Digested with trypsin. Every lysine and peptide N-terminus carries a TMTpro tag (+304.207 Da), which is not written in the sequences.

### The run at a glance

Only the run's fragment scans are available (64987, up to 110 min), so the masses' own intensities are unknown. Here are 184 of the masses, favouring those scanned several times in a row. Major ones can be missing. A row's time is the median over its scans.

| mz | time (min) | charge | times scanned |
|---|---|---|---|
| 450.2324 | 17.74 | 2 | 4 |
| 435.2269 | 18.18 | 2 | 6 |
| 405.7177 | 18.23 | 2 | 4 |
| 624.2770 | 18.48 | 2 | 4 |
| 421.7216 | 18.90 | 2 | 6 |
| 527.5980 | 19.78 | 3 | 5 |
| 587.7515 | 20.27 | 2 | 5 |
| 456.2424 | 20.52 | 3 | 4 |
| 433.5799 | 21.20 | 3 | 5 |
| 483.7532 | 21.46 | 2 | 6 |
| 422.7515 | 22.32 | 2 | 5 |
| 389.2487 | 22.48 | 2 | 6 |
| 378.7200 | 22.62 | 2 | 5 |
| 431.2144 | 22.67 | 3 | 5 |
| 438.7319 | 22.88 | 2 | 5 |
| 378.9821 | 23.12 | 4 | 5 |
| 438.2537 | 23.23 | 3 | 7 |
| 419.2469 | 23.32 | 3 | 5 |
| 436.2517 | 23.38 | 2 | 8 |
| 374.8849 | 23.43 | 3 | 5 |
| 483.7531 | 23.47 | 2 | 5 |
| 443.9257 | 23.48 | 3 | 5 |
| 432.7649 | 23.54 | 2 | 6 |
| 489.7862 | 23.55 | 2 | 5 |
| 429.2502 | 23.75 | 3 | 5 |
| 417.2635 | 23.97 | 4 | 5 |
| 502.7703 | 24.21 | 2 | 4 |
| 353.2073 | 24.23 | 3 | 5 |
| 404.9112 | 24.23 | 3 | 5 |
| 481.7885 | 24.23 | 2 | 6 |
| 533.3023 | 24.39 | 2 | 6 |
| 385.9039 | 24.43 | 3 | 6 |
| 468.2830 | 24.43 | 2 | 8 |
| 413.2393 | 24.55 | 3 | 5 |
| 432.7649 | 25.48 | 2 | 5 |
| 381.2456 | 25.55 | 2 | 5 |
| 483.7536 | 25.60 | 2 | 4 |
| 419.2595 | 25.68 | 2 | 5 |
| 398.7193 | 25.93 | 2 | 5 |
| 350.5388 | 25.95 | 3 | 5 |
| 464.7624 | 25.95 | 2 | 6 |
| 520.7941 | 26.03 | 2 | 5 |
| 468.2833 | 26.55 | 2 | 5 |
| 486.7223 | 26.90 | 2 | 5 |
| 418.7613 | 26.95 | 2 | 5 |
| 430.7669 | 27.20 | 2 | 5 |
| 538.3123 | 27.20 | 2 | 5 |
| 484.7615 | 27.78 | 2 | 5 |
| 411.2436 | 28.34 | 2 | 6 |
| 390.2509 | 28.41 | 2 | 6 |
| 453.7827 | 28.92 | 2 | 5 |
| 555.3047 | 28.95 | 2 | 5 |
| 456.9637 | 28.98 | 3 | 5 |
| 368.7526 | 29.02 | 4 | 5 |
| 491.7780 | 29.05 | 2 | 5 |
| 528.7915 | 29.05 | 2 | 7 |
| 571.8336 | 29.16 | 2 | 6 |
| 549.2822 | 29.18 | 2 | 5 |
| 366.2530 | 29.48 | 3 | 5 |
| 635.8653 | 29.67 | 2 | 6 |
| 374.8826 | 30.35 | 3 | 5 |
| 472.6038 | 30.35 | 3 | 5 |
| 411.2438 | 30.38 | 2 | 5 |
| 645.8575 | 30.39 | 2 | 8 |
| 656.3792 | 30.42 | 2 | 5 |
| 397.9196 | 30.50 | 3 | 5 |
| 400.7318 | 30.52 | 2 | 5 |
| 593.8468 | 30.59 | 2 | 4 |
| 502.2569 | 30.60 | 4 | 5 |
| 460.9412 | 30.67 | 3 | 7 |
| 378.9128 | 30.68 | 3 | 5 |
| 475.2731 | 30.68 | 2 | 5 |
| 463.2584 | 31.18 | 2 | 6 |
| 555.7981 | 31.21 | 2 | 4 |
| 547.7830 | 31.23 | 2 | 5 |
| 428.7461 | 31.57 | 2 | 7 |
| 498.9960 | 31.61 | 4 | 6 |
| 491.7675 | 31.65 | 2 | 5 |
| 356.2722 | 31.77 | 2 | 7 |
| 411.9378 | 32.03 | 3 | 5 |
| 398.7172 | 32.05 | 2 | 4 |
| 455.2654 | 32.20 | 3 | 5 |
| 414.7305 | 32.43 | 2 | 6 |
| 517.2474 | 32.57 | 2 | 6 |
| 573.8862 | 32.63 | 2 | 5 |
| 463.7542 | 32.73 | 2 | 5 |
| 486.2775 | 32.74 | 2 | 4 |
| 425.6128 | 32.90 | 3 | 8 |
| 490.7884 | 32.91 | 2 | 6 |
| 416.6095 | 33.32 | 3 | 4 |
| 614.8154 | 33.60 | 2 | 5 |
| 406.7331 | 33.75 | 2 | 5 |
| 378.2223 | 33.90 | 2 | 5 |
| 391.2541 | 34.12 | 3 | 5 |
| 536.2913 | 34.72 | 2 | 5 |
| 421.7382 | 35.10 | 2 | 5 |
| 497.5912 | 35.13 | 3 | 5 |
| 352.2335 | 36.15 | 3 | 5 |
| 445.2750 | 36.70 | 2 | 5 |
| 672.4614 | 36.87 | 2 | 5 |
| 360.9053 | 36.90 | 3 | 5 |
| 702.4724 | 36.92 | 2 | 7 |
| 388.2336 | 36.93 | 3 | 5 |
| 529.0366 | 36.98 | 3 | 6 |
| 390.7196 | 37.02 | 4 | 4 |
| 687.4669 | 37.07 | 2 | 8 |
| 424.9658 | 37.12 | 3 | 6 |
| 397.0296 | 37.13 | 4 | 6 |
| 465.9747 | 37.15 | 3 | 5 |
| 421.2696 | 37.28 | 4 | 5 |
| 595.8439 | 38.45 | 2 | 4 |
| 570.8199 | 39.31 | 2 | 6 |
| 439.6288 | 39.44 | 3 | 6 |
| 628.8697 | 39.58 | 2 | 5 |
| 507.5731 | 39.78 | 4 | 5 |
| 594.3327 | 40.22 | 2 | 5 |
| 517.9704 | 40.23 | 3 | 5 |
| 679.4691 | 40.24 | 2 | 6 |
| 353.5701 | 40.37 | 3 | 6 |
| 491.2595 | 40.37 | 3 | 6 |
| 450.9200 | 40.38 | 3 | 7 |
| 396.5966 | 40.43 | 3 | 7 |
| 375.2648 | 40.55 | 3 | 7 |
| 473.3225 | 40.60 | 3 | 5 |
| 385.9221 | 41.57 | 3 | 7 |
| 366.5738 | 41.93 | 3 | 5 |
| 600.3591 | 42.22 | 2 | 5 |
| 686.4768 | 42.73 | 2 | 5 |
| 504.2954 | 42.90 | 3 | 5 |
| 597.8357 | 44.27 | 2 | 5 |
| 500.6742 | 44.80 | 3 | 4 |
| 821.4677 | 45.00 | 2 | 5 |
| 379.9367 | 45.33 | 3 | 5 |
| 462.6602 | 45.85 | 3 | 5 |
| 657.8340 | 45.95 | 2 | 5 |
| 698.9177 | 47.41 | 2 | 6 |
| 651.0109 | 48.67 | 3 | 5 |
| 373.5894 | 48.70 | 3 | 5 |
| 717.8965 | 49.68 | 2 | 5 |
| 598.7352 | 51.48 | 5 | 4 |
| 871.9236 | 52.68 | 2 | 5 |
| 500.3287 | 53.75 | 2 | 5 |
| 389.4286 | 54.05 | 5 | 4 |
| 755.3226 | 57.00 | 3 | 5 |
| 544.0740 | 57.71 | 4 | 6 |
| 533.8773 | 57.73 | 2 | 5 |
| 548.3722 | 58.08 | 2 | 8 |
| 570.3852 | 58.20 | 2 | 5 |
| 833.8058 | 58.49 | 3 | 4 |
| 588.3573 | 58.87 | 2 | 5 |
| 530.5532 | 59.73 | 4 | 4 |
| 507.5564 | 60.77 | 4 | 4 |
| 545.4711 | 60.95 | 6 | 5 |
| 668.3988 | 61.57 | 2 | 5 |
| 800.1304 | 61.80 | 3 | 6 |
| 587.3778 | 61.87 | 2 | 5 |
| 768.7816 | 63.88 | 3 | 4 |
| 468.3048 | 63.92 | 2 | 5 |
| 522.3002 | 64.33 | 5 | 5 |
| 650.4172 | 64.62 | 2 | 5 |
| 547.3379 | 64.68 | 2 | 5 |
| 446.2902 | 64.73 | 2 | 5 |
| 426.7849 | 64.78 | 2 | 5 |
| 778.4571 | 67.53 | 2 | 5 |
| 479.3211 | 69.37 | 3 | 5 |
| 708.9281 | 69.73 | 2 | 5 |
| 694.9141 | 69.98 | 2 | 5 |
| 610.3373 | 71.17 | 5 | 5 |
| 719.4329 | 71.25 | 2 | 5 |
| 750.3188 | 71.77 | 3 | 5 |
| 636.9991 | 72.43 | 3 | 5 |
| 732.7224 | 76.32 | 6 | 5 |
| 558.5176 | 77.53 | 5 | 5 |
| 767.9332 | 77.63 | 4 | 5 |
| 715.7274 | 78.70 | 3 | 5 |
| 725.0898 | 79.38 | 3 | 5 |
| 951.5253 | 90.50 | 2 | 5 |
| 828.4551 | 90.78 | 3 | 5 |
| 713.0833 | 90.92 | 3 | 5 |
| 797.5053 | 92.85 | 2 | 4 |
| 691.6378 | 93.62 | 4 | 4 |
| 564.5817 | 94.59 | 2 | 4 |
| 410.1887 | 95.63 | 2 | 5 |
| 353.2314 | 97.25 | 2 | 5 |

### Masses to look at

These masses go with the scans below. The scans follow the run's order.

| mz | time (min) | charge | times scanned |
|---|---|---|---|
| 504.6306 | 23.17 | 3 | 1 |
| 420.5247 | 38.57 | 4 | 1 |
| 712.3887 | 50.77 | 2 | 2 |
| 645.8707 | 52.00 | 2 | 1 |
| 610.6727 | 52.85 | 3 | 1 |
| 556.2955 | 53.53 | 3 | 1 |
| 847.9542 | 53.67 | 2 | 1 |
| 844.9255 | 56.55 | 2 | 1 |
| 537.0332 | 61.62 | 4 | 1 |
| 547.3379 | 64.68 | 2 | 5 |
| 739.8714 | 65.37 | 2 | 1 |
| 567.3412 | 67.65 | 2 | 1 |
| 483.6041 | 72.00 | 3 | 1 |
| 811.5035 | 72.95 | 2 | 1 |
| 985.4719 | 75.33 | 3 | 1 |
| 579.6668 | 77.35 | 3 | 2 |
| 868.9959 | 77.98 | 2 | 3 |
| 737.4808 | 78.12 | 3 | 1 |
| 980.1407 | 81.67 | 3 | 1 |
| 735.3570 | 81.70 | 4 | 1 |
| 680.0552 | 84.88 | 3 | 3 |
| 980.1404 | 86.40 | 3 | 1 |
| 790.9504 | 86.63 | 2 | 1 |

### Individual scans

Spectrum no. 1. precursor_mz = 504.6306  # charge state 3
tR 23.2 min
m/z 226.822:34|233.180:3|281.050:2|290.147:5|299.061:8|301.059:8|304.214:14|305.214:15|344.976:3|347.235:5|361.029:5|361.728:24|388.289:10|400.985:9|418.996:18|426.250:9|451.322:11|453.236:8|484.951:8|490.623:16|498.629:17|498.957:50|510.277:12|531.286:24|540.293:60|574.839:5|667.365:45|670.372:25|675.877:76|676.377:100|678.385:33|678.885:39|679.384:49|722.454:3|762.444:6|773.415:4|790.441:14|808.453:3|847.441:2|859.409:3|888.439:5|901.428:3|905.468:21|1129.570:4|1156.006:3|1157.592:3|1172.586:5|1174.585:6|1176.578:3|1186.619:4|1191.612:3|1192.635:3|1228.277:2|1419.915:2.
Peak annotations:
451.322  y1+
304.214  y2++
722.454  y3+
361.728  y3++
426.250  y4++
790.441  b4+
905.468  b5+
453.236  b5++
531.286  b6++
773.415  b4-NH3+
888.439  b5-NH3+
762.444  a4+
498.629  prec-H2O+++
498.957  prec-NH3+++
305.214  intact tag
Likeliest peptide: RAEEDRK - probable

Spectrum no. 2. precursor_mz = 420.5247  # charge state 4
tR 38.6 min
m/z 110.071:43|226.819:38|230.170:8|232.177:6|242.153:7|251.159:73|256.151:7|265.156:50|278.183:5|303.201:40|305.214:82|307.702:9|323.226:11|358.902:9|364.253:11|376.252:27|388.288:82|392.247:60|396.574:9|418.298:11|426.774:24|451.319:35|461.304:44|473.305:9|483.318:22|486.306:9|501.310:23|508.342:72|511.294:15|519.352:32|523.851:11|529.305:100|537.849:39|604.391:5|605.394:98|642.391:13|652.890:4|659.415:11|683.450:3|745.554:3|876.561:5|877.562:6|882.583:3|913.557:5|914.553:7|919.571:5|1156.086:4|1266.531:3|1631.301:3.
Peak annotations:
451.319  y1+
508.342  y2+
605.394  y3+
303.201  y3++
519.352  y4++
392.247  b1+
529.305  b2+
265.156  b2++
642.391  b3+
537.849  b4++
358.902  b4+++
511.294  b2-H2O+
256.151  b2-H2O++
364.253  a1+
501.310  a2+
683.450  int(HLK)
110.071  immonium H
305.214  intact tag
Likeliest peptide: SHLKPGK - confident

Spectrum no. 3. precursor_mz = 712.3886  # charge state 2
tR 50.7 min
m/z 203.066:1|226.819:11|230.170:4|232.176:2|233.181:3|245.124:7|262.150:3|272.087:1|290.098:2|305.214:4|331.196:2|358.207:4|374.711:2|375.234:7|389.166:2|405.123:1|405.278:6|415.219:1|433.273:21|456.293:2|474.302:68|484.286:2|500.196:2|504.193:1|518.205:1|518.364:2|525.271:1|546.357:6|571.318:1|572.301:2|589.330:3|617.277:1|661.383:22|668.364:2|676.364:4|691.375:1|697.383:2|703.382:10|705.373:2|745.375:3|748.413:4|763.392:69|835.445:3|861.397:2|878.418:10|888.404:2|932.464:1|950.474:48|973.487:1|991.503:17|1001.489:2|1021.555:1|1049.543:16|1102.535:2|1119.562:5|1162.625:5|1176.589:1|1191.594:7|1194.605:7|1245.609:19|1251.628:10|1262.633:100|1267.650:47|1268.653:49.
Peak annotations:
262.150  y2+
375.234  y3+
474.302  y4+
589.330  y5+
676.364  y6+
763.392  y7+
878.418  y8+
991.503  y9+
433.273  b1+
546.357  b2+
661.383  b3+
748.413  b4+
835.445  b5+
950.474  b6+
1049.543  b7+
1162.625  b8+
245.124  y2-NH3+
358.207  y3-NH3+
456.293  y4-H2O+
571.318  y5-H2O+
572.301  y5-NH3+
861.397  y8-NH3+
973.487  y9-H2O+
932.464  b6-H2O+
405.278  a1+
518.364  a2+
703.382  prec-H2O++
203.066  int(DS)
272.087  int(DSS-H2O)
290.098  int(DSS)
389.166  int(SSDV)
405.123  int(DSSD)
415.219  int(SDVL)
305.214  intact tag
Likeliest peptide: QIDSSDVLSR - confident

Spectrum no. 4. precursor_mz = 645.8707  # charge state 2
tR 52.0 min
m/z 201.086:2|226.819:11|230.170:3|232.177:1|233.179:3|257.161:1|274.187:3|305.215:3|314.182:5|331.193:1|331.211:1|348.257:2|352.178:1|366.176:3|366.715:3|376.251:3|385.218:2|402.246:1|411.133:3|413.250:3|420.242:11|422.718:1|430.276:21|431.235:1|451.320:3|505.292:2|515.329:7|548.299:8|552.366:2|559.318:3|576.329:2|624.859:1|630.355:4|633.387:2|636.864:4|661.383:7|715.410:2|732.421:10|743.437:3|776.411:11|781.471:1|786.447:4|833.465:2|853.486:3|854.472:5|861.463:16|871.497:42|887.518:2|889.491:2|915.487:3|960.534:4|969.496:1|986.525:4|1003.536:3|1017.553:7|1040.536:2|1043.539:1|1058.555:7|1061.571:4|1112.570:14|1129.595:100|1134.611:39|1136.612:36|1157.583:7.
Peak annotations:
274.187  y2+
331.211  y3+
430.276  y4+
559.318  y5+
630.355  y6+
743.437  y7+
871.497  y8+
420.242  b1+
548.299  b2+
661.383  b3+
732.421  b4+
861.463  b5+
960.534  b6+
1017.553  b7+
257.161  y2-NH3+
314.182  y3-NH3+
413.250  y4-NH3+
853.486  y8-H2O+
854.472  y8-NH3+
633.387  a3+
833.465  a5+
636.864  prec-H2O++
305.215  intact tag
Likeliest peptide: DQLAEVGVR - confident

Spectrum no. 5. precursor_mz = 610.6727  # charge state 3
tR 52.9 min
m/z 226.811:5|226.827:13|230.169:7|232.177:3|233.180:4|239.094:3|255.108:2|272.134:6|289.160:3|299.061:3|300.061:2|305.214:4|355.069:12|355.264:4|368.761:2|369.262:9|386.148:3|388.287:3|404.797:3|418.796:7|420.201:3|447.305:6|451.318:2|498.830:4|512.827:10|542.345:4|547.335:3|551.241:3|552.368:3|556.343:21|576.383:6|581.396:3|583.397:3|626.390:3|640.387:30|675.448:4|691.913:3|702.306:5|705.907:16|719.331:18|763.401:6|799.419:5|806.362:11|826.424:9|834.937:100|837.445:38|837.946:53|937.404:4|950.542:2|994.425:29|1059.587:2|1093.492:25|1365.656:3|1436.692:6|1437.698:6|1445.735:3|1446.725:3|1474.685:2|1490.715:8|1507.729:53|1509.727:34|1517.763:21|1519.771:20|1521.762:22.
Peak annotations:
289.160  y2+
420.201  y3+
551.241  y4+
719.331  y6+
806.362  y7+
937.404  y8+
994.425  y9+
1093.492  y10+
369.262  b1++
418.796  b2++
447.305  b3++
512.827  b4++
556.343  b5++
640.387  b7++
705.907  b8++
272.134  y2-NH3+
702.306  y6-NH3+
547.335  b5-H2O++
305.214  intact tag
Likeliest peptide: KVGMSPAMMNR - confident

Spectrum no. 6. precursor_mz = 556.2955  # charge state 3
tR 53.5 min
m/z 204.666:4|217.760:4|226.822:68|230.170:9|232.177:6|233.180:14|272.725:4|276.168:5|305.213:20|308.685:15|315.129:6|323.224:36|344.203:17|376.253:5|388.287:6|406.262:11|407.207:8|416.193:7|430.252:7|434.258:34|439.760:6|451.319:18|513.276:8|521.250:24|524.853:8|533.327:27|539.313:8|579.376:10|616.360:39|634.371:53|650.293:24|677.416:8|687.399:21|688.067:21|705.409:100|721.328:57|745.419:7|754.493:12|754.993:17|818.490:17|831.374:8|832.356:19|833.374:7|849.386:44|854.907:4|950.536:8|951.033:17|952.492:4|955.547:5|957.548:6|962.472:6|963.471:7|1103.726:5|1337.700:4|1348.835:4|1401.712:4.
Peak annotations:
276.168  y2+
407.207  y3+
521.250  y4+
650.293  y5+
721.328  y6+
849.386  y7+
962.472  y8+
434.258  b1+
533.327  b2+
634.371  b3+
705.409  b4+
818.490  b5+
831.374  y7-H2O+
832.356  y7-NH3+
416.193  y7-H2O++
616.360  b3-H2O+
687.399  b4-H2O+
406.262  a1+
677.416  a4+
315.129  int(AEN)
305.213  intact tag
Likeliest peptide: EVTAIQAENMTR - confident

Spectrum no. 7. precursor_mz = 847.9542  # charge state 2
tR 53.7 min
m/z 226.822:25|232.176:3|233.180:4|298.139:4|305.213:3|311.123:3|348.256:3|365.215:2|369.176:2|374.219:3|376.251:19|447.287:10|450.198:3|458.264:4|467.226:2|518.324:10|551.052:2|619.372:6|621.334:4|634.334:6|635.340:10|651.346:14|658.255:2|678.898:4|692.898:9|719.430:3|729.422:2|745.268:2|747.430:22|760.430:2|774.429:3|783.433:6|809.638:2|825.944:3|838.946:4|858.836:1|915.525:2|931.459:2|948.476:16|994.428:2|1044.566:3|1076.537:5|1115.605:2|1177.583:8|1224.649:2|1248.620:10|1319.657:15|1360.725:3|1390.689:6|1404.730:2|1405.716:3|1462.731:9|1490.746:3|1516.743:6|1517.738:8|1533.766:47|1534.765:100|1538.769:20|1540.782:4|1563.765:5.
Peak annotations:
311.123  y2+
467.226  y3+
651.346  y5+
948.476  y8+
1076.537  y9+
1177.583  y10+
1248.620  y11+
1319.657  y12+
376.251  b1+
447.287  b2+
518.324  b3+
619.372  b4+
747.430  b5+
915.525  b7+
1044.566  b8+
1115.605  b9+
692.898  b11++
774.429  b12++
450.198  y3-NH3+
931.459  y8-NH3+
729.422  b5-H2O+
348.256  a1+
838.946  prec-H2O++
298.139  int(PAE)
369.176  int(PAEA)
305.213  intact tag
Likeliest peptide: AAATQPAEALRYE - confident

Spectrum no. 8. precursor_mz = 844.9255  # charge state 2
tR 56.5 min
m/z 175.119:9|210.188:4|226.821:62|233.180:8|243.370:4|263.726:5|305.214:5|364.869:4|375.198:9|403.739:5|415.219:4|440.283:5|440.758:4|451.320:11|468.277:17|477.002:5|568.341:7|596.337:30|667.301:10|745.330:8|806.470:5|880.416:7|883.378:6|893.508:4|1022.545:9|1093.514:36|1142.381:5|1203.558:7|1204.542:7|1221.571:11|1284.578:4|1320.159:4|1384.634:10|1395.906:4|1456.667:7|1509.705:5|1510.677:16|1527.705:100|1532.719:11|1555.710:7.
Peak annotations:
175.119  y1+
375.198  y3+
667.301  y5+
883.378  y7+
1093.514  y9+
1221.571  y10+
468.277  b1+
596.337  b2+
806.470  b4+
893.508  b5+
1022.545  b6+
1203.558  y10-H2O+
1204.542  y10-NH3+
440.283  a1+
568.341  a2+
305.214  intact tag
Likeliest peptide: YQPLSEYEAQ[Deamidated]R - confident

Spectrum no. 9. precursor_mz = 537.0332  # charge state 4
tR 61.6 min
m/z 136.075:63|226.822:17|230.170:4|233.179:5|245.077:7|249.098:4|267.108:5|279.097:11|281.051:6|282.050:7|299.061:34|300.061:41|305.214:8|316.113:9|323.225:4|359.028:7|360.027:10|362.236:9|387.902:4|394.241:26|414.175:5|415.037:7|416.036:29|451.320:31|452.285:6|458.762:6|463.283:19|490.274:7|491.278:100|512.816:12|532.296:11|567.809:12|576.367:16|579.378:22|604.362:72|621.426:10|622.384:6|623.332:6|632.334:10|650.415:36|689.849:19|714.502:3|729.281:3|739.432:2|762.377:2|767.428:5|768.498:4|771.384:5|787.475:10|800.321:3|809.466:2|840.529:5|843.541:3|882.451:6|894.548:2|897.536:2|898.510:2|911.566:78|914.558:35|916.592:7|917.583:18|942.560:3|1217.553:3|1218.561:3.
Peak annotations:
451.320  y1+
579.378  y2+
650.415  y3+
787.475  y4+
394.241  y4++
458.762  y5++
532.296  y6++
567.809  y7++
632.334  y8++
689.849  y9++
771.384  y10++
362.236  b1+
491.278  b2+
604.362  b3+
767.428  b4+
882.451  b5+
898.510  y5-H2O+
623.332  y8-H2O++
762.377  y10-H2O++
463.283  a2+
576.367  a3+
739.432  a4+
245.077  int(DE)
249.098  int(EH-H2O)
267.108  int(EH)
279.097  int(YD)
316.113  int(DEA)
414.175  int(FEH)
136.075  immonium Y
305.214  intact tag
Likeliest peptide: GEIYDEAFEHAQK - confident

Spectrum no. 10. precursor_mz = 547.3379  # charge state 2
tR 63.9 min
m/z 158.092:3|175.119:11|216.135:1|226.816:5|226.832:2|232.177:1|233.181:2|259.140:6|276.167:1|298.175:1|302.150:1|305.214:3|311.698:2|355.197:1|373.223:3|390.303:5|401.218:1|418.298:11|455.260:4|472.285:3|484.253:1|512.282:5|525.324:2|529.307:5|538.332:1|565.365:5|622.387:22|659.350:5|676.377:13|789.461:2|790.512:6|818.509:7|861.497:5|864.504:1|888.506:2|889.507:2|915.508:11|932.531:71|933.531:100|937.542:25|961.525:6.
Peak annotations:
175.119  y1+
276.167  y2+
472.285  y4+
529.307  y5+
676.377  y6+
418.298  b1+
565.365  b2+
622.387  b3+
818.509  b5+
158.092  y1-NH3+
259.140  y2-NH3+
455.260  y4-NH3+
512.282  y5-NH3+
659.350  y6-NH3+
390.303  a1+
790.512  a5+
538.332  prec-H2O++
298.175  int(PVT)
302.150  int(FGP)
355.197  int(GPVT)
401.218  int(FGPV)
305.214  intact tag
Likeliest peptide: IFGPVTR - confident

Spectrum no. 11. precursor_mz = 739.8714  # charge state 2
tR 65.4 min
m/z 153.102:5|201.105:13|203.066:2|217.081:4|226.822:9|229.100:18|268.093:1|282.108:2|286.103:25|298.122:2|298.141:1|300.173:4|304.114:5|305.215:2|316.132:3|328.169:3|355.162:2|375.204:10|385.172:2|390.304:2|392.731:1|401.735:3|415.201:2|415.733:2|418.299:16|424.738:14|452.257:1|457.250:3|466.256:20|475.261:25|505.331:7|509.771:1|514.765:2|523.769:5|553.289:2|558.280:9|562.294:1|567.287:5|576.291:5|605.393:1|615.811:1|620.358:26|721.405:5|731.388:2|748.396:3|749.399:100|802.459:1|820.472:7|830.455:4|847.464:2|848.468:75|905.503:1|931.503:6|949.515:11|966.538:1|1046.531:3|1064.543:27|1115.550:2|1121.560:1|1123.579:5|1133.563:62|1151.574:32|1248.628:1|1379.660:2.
Peak annotations: none made
Likeliest peptide: not identified

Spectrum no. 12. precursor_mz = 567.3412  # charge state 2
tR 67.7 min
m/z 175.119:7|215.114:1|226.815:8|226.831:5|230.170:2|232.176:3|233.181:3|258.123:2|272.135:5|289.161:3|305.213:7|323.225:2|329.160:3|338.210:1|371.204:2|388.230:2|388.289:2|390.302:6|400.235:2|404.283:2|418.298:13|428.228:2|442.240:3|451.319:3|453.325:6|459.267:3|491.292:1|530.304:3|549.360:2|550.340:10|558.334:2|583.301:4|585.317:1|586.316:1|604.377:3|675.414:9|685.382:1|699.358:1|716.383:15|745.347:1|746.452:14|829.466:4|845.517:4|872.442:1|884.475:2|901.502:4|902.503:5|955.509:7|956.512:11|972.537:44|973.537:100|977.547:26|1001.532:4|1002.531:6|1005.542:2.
Peak annotations:
175.119  y1+
289.161  y3+
388.230  y4+
459.267  y5+
530.304  y6+
716.383  y7+
418.298  b1+
604.377  b2+
675.414  b3+
746.452  b4+
845.517  b5+
215.114  y2-NH3+
272.135  y3-NH3+
371.204  y4-NH3+
442.240  y5-NH3+
699.358  y7-NH3+
390.302  a1+
558.334  prec-H2O++
329.160  int(WAA)
428.228  int(WAAV)
305.213  intact tag
Likeliest peptide: IWAAVGGR - possible; alternatively LWAAVGGR - possible

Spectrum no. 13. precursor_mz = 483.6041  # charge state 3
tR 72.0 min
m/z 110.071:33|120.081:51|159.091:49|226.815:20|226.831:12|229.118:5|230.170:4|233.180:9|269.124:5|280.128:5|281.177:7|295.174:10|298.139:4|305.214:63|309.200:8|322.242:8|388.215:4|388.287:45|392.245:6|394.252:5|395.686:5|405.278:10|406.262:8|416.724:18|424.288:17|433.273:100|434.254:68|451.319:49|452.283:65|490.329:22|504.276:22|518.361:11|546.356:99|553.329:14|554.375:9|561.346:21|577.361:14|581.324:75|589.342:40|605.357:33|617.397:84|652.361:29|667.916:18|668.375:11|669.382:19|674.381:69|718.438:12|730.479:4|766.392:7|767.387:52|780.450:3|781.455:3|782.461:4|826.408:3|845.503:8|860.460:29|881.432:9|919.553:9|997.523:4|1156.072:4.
Peak annotations:
504.276  y4+
674.381  y6+
860.460  y7+
997.523  y8+
452.283  b1+
589.342  b2+
295.174  b2++
388.215  b3++
416.724  b4++
424.288  a1+
561.346  a2+
110.071  immonium H
120.081  immonium F
159.091  immonium W
305.214  intact tag
Likeliest peptide: FHWGLSIER - possible

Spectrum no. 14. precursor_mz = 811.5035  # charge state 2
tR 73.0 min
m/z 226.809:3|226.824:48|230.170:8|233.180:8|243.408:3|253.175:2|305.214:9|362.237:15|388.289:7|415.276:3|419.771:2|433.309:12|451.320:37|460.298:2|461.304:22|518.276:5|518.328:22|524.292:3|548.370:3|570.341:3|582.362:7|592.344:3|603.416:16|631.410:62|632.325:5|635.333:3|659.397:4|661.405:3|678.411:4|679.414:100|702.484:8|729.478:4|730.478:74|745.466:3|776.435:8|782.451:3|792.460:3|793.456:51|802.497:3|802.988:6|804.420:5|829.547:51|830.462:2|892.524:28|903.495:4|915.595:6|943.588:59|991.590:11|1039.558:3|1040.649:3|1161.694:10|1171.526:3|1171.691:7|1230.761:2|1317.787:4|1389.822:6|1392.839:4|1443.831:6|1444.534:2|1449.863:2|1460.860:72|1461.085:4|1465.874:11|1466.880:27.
Peak annotations:
451.320  y1+
582.362  y2+
679.414  y3+
793.456  y4+
892.524  y5+
991.590  y6+
1161.694  y8+
362.237  b1+
461.304  b2+
518.328  b3+
631.410  b4+
730.478  b5+
829.547  b6+
943.588  b7+
1040.649  b8+
1171.691  b9+
661.405  y3-H2O+
776.435  y4-NH3+
433.309  a2+
603.416  a4+
702.484  a5+
915.595  a7+
802.497  prec-H2O++
802.988  prec-NH3++
305.214  intact tag
Likeliest peptide: GVGLVVNPMK - confident

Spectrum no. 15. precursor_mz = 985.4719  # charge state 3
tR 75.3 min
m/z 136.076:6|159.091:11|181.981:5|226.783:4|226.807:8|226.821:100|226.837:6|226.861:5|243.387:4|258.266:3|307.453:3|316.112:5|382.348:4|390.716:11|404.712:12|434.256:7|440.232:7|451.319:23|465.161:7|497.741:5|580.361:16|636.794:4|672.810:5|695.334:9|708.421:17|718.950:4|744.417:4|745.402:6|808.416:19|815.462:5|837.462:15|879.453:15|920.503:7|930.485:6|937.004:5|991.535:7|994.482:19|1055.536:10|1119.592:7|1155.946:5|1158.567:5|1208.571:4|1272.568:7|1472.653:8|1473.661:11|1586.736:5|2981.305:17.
Peak annotations:
451.319  y1+
580.361  y2+
708.421  y3+
837.462  y4+
1055.536  y6+
434.256  b1+
695.334  b3+
808.416  b4+
879.453  b5+
994.482  b6+
1272.568  b8+
1472.653  b10+
920.503  y5-CH4SO+
991.535  y6-CH4SO+
1119.592  y7-CH4SO+
744.417  b4-CH4SO+
815.462  b5-CH4SO+
930.485  b6-CH4SO+
1208.571  b8-CH4SO+
316.112  int(DAE)
465.161  int(ADYD)
136.076  immonium Y
159.091  immonium W
1473.661  b10+ isotope
Likeliest peptide: EM[Oxidation]NIADYDAELWQAM[Oxidation]EQEK - confident

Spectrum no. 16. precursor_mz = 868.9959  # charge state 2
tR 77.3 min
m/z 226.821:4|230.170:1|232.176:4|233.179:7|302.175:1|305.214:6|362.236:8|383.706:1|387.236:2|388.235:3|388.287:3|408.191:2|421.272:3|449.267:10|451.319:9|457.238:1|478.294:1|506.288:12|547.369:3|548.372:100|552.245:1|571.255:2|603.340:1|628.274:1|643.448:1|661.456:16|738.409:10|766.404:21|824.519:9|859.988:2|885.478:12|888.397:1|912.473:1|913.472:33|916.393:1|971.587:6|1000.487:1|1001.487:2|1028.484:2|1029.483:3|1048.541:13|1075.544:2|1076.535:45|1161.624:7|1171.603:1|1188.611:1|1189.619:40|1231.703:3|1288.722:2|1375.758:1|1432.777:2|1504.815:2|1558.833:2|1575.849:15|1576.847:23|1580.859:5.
Peak annotations:
451.319  y1+
548.372  y2+
661.456  y3+
824.519  y4+
971.587  y5+
1231.703  y7+
1288.722  y8+
1375.758  y9+
362.236  b1+
449.267  b2+
506.288  b3+
603.340  b4+
766.404  b5+
913.472  b6+
1076.535  b7+
1189.619  b8+
643.448  y3-H2O+
1171.603  b8-H2O+
421.272  a2+
478.294  a3+
738.409  a5+
885.478  a6+
1048.541  a7+
1161.624  a8+
859.988  prec-H2O++
408.191  int(PYF)
571.255  int(PYFY)
305.214  intact tag
Likeliest peptide: GSGPYFYLPK - confident

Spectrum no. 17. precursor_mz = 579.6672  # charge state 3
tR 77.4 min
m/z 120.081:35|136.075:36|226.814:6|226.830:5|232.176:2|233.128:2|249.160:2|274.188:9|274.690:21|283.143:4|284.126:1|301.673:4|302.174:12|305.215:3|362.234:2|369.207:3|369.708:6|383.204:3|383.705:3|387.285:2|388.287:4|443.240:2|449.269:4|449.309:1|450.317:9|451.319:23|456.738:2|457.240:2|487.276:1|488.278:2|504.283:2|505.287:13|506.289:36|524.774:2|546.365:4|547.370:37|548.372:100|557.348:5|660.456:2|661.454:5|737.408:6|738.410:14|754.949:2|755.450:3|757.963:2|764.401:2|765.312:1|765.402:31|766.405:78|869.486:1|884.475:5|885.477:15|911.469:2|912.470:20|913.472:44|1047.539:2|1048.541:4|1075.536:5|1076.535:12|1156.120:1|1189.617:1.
The same neutral mass as scan 16, at another charge and at about the same time. Shared peaks include scan 16's b3+, b5+, b6+, b7+, b8+, y1+, y2+ and y3+.
Peak annotations:
451.319  y1+
548.372  y2+
274.690  y2++
661.454  y3+
362.234  b1+
449.269  b2+
506.289  b3+
766.405  b5+
913.472  b6+
1076.535  b7+
1189.617  b8+
488.278  b3-H2O+
738.410  a5+
885.477  a6+
1048.541  a7+
120.081  immonium F
136.075  immonium Y
305.215  intact tag
Likeliest peptide: GSGPYFYLPK - confident

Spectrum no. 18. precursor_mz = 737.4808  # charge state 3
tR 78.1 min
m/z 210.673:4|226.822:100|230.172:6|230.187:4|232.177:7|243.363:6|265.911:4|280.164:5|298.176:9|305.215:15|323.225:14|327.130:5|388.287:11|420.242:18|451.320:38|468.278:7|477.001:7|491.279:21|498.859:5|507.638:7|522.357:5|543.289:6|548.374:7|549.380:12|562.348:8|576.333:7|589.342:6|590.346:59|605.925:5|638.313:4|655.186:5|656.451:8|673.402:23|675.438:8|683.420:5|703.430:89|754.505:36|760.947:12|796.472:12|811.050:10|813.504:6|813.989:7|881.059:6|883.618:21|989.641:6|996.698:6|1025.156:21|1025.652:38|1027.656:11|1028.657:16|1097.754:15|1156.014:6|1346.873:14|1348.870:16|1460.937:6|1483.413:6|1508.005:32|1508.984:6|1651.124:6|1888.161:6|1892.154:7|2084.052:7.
Peak annotations:
451.320  y1+
883.618  y2+
996.698  y3+
498.859  y3++
1097.754  y4+
549.380  y4++
605.925  y5++
656.451  y6++
1508.005  y8+
754.505  y8++
811.050  y9++
420.242  b1+
491.279  b2+
590.346  b3+
703.430  b4+
562.348  a3+
675.438  a4+
280.164  int(PVT-H2O)
298.176  int(PVT)
305.215  intact tag
Likeliest peptide: DAVIPVTITIKK - confident

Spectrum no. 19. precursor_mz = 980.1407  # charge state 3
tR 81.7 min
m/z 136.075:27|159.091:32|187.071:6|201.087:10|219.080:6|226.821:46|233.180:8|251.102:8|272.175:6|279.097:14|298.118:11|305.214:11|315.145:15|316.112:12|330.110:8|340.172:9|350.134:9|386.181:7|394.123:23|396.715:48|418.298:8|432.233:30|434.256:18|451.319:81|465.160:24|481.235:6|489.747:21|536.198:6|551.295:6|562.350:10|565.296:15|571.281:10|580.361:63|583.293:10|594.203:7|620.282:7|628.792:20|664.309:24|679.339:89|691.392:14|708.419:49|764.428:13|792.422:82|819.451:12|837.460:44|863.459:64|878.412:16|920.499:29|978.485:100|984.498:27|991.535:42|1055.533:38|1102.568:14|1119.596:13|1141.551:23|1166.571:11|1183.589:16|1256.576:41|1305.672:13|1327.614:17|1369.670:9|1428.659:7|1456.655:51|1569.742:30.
Relative to scan 15, the neutral mass is about 15.99 Da lighter. The peaks in common include that scan's b1+, y1+, y2+, y3+, y4+ and y6+. Shifted by that mass: scan 15's b3+ to 679.339, b4+ to 792.422, b5+ to 863.459, b6+ to 978.485, b8+ to 1256.576.
Peak annotations:
451.319  y1+
580.361  y2+
708.419  y3+
837.460  y4+
984.498  y5+
1055.533  y6+
1183.589  y7+
1369.670  y8+
434.256  b1+
565.296  b2+
679.339  b3+
792.422  b4+
863.459  b5+
978.485  b6+
1141.551  b7+
1256.576  b8+
1327.614  b9+
1456.655  b10+
1569.742  b11+
562.350  y2-H2O+
691.392  y3-NH3+
819.451  y4-H2O+
920.499  y5-CH4SO+
991.535  y6-CH4SO+
1119.596  y7-CH4SO+
1166.571  y7-NH3+
583.293  y7-H2O++
1305.672  y8-CH4SO+
764.428  a4+
1428.659  a10+
187.071  int(AD)
201.087  int(AE)
219.080  int(AM[Oxidation])
251.102  int(DY-CO)
279.097  int(DY)
315.145  int(WQ)
316.112  int(DAE)
350.134  int(ADY)
386.181  int(WQA)
394.123  int(DYD)
465.160  int(ADYD)
136.075  immonium Y
159.091  immonium W
305.214  intact tag
Likeliest peptide: EMNIADYDAELWQAM[Oxidation]EQEK - confident

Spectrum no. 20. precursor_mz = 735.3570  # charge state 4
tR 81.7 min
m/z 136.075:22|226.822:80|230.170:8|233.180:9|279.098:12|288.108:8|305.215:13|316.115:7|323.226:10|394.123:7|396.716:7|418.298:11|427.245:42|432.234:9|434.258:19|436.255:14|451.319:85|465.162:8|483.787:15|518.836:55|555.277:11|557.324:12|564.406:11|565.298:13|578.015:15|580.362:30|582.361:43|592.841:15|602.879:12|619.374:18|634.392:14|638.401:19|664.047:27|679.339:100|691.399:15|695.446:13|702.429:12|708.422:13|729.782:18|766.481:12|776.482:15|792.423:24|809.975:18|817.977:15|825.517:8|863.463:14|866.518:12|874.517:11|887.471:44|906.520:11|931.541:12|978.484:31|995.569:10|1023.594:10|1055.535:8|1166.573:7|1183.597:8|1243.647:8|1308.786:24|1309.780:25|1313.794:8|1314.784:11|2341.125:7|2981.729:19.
Same neutral mass as scan 19, at another charge and at about the same time. Recurring here: that scan's b4+, b5+, b6+, y1+, y2+, y3+, y6+ and y7+.
Peak annotations:
451.319  y1+
580.362  y2+
708.422  y3+
1055.535  y6+
1183.597  y7+
434.258  b1+
565.298  b2+
679.339  b3+
792.423  b4+
863.463  b5+
978.484  b6+
691.399  y3-NH3+
1166.573  y7-NH3+
316.115  int(DAE)
394.123  int(DYD)
465.162  int(ADYD)
136.075  immonium Y
305.215  intact tag
Likeliest peptide: EMNIADYDAELWQAM[Oxidation]EQEK - confident

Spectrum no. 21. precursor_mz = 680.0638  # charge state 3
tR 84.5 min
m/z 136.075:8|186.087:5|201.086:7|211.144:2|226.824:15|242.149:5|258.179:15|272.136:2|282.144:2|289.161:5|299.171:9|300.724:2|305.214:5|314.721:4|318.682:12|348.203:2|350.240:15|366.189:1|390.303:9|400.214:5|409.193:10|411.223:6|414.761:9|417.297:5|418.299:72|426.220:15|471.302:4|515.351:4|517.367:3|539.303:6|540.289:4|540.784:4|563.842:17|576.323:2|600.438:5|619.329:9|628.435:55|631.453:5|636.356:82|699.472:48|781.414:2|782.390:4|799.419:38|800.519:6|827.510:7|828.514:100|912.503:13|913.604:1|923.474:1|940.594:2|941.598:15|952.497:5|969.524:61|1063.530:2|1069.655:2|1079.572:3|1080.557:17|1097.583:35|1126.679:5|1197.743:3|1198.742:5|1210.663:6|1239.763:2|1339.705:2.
Peak annotations:
289.161  y2+
426.220  y3+
539.303  y4+
636.356  y5+
318.682  y5++
799.419  y6+
400.214  y6++
912.503  y7+
969.524  y8+
1097.583  y9+
1210.663  y10+
1339.705  y11+
418.299  b1+
515.351  b2+
628.435  b3+
699.472  b4+
828.514  b5+
941.598  b6+
1069.655  b7+
1126.679  b8+
1239.763  b9+
272.136  y2-NH3+
409.193  y3-NH3+
619.329  y5-NH3+
782.390  y6-NH3+
952.497  y8-NH3+
1080.557  y9-NH3+
540.784  y9-NH3++
390.303  a1+
600.438  a3+
800.519  a5+
913.604  a6+
186.087  int(QG)
201.086  int(AE)
211.144  int(PL)
242.149  int(IQ)
299.171  int(IQG)
348.203  int(PIH)
411.223  int(PLAE)
136.075  immonium Y
305.214  intact tag
Likeliest peptide: LPLAEIQGLYPIHNR - confident

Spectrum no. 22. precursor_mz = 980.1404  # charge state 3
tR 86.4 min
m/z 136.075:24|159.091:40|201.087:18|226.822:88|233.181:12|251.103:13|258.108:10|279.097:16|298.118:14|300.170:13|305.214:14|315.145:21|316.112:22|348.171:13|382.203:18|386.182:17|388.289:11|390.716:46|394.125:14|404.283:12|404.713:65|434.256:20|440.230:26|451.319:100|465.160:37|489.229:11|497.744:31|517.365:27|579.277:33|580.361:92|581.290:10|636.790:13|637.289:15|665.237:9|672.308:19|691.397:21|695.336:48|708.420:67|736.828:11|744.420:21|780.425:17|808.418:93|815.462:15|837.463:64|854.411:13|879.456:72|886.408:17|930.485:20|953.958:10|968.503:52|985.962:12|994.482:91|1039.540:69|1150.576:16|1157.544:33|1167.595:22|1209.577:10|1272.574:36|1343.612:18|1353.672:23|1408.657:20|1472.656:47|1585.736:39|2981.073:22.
Same neutral mass as scan 20, in a different charge state, but 5 min later. A modification may sit on another residue here, which would move the fragments between the two sites. Recurring here: that scan's b1+, y1+, y2+ and y3+.
Peak annotations:
451.319  y1+
580.361  y2+
708.420  y3+
837.463  y4+
968.503  y5+
1039.540  y6+
1167.595  y7+
1353.672  y8+
434.256  b1+
581.290  b2+
695.336  b3+
808.418  b4+
879.456  b5+
994.482  b6+
1157.544  b7+
1272.574  b8+
1343.612  b9+
1472.656  b10+
1585.736  b11+
691.397  y3-NH3+
1150.576  y7-NH3+
744.420  b4-CH4SO+
815.462  b5-CH4SO+
930.485  b6-CH4SO+
1408.657  b10-CH4SO+
780.425  a4+
201.087  int(AE)
251.103  int(DY-CO)
258.108  int(EQ)
279.097  int(DY)
300.170  int(LW)
315.145  int(WQ)
316.112  int(DAE)
386.182  int(WQA)
394.125  int(DYD)
465.160  int(ADYD)
136.075  immonium Y
159.091  immonium W
305.214  intact tag
Likeliest peptide: EM[Oxidation]NIADYDAELWQAMEQEK - confident

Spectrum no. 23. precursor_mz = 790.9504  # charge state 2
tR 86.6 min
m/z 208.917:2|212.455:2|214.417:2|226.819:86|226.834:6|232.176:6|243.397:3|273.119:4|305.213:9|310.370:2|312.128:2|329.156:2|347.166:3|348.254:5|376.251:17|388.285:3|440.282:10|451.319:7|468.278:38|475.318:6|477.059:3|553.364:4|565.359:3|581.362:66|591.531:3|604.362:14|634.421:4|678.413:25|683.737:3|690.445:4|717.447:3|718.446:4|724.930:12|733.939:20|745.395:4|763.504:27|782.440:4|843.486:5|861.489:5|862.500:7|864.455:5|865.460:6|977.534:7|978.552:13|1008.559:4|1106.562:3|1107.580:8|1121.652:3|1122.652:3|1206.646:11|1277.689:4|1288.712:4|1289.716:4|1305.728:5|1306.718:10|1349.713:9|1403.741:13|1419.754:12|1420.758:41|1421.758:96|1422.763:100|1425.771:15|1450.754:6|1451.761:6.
Peak annotations:
347.166  y3+
864.455  y8+
977.534  y9+
376.251  b1+
475.318  b2+
604.362  b3+
717.447  b4+
861.489  b6+
1008.559  b7+
1121.652  b8+
273.119  y2-NH3+
329.156  y3-H2O+
843.486  b6-H2O+
348.254  a1+
782.440  prec-NH3++
305.213  intact tag
1122.652  b8+ isotope
Likeliest peptide: AVEIGSFLLGRD - probable

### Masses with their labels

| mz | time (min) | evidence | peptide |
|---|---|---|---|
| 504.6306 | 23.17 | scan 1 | RAEEDRK |
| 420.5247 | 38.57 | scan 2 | SHLKPGK |
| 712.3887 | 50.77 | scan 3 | QIDSSDVLSR |
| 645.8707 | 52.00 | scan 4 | DQLAEVGVR |
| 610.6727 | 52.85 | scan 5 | KVGMSPAMMNR |
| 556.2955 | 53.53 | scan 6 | EVTAIQAENMTR |
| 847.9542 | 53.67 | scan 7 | AAATQPAEALRYE |
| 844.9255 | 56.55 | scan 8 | YQPLSEYEAQ[Deamidated]R |
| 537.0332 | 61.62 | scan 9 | GEIYDEAFEHAQK |
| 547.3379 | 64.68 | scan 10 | IFGPVTR |
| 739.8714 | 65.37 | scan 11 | unknown |
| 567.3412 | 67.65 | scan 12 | IWAAVGGR (I or L uncertain) |
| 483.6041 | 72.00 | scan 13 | FHWGLSIER (uncertain) |
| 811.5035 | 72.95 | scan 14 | GVGLVVNPMK |
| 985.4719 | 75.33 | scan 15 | EM[Oxidation]NIADYDAELWQAM[Oxidation]EQEK |
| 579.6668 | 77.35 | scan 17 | GSGPYFYLPK |
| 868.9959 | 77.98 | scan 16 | GSGPYFYLPK |
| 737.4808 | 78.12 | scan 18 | DAVIPVTITIKK |
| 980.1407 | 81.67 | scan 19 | EMNIADYDAELWQAM[Oxidation]EQEK |
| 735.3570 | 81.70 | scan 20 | EMNIADYDAELWQAM[Oxidation]EQEK |
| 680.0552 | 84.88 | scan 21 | LPLAEIQGLYPIHNR |
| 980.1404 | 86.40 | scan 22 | EM[Oxidation]NIADYDAELWQAMEQEK |
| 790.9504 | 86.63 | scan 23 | AVEIGSFLLGRD |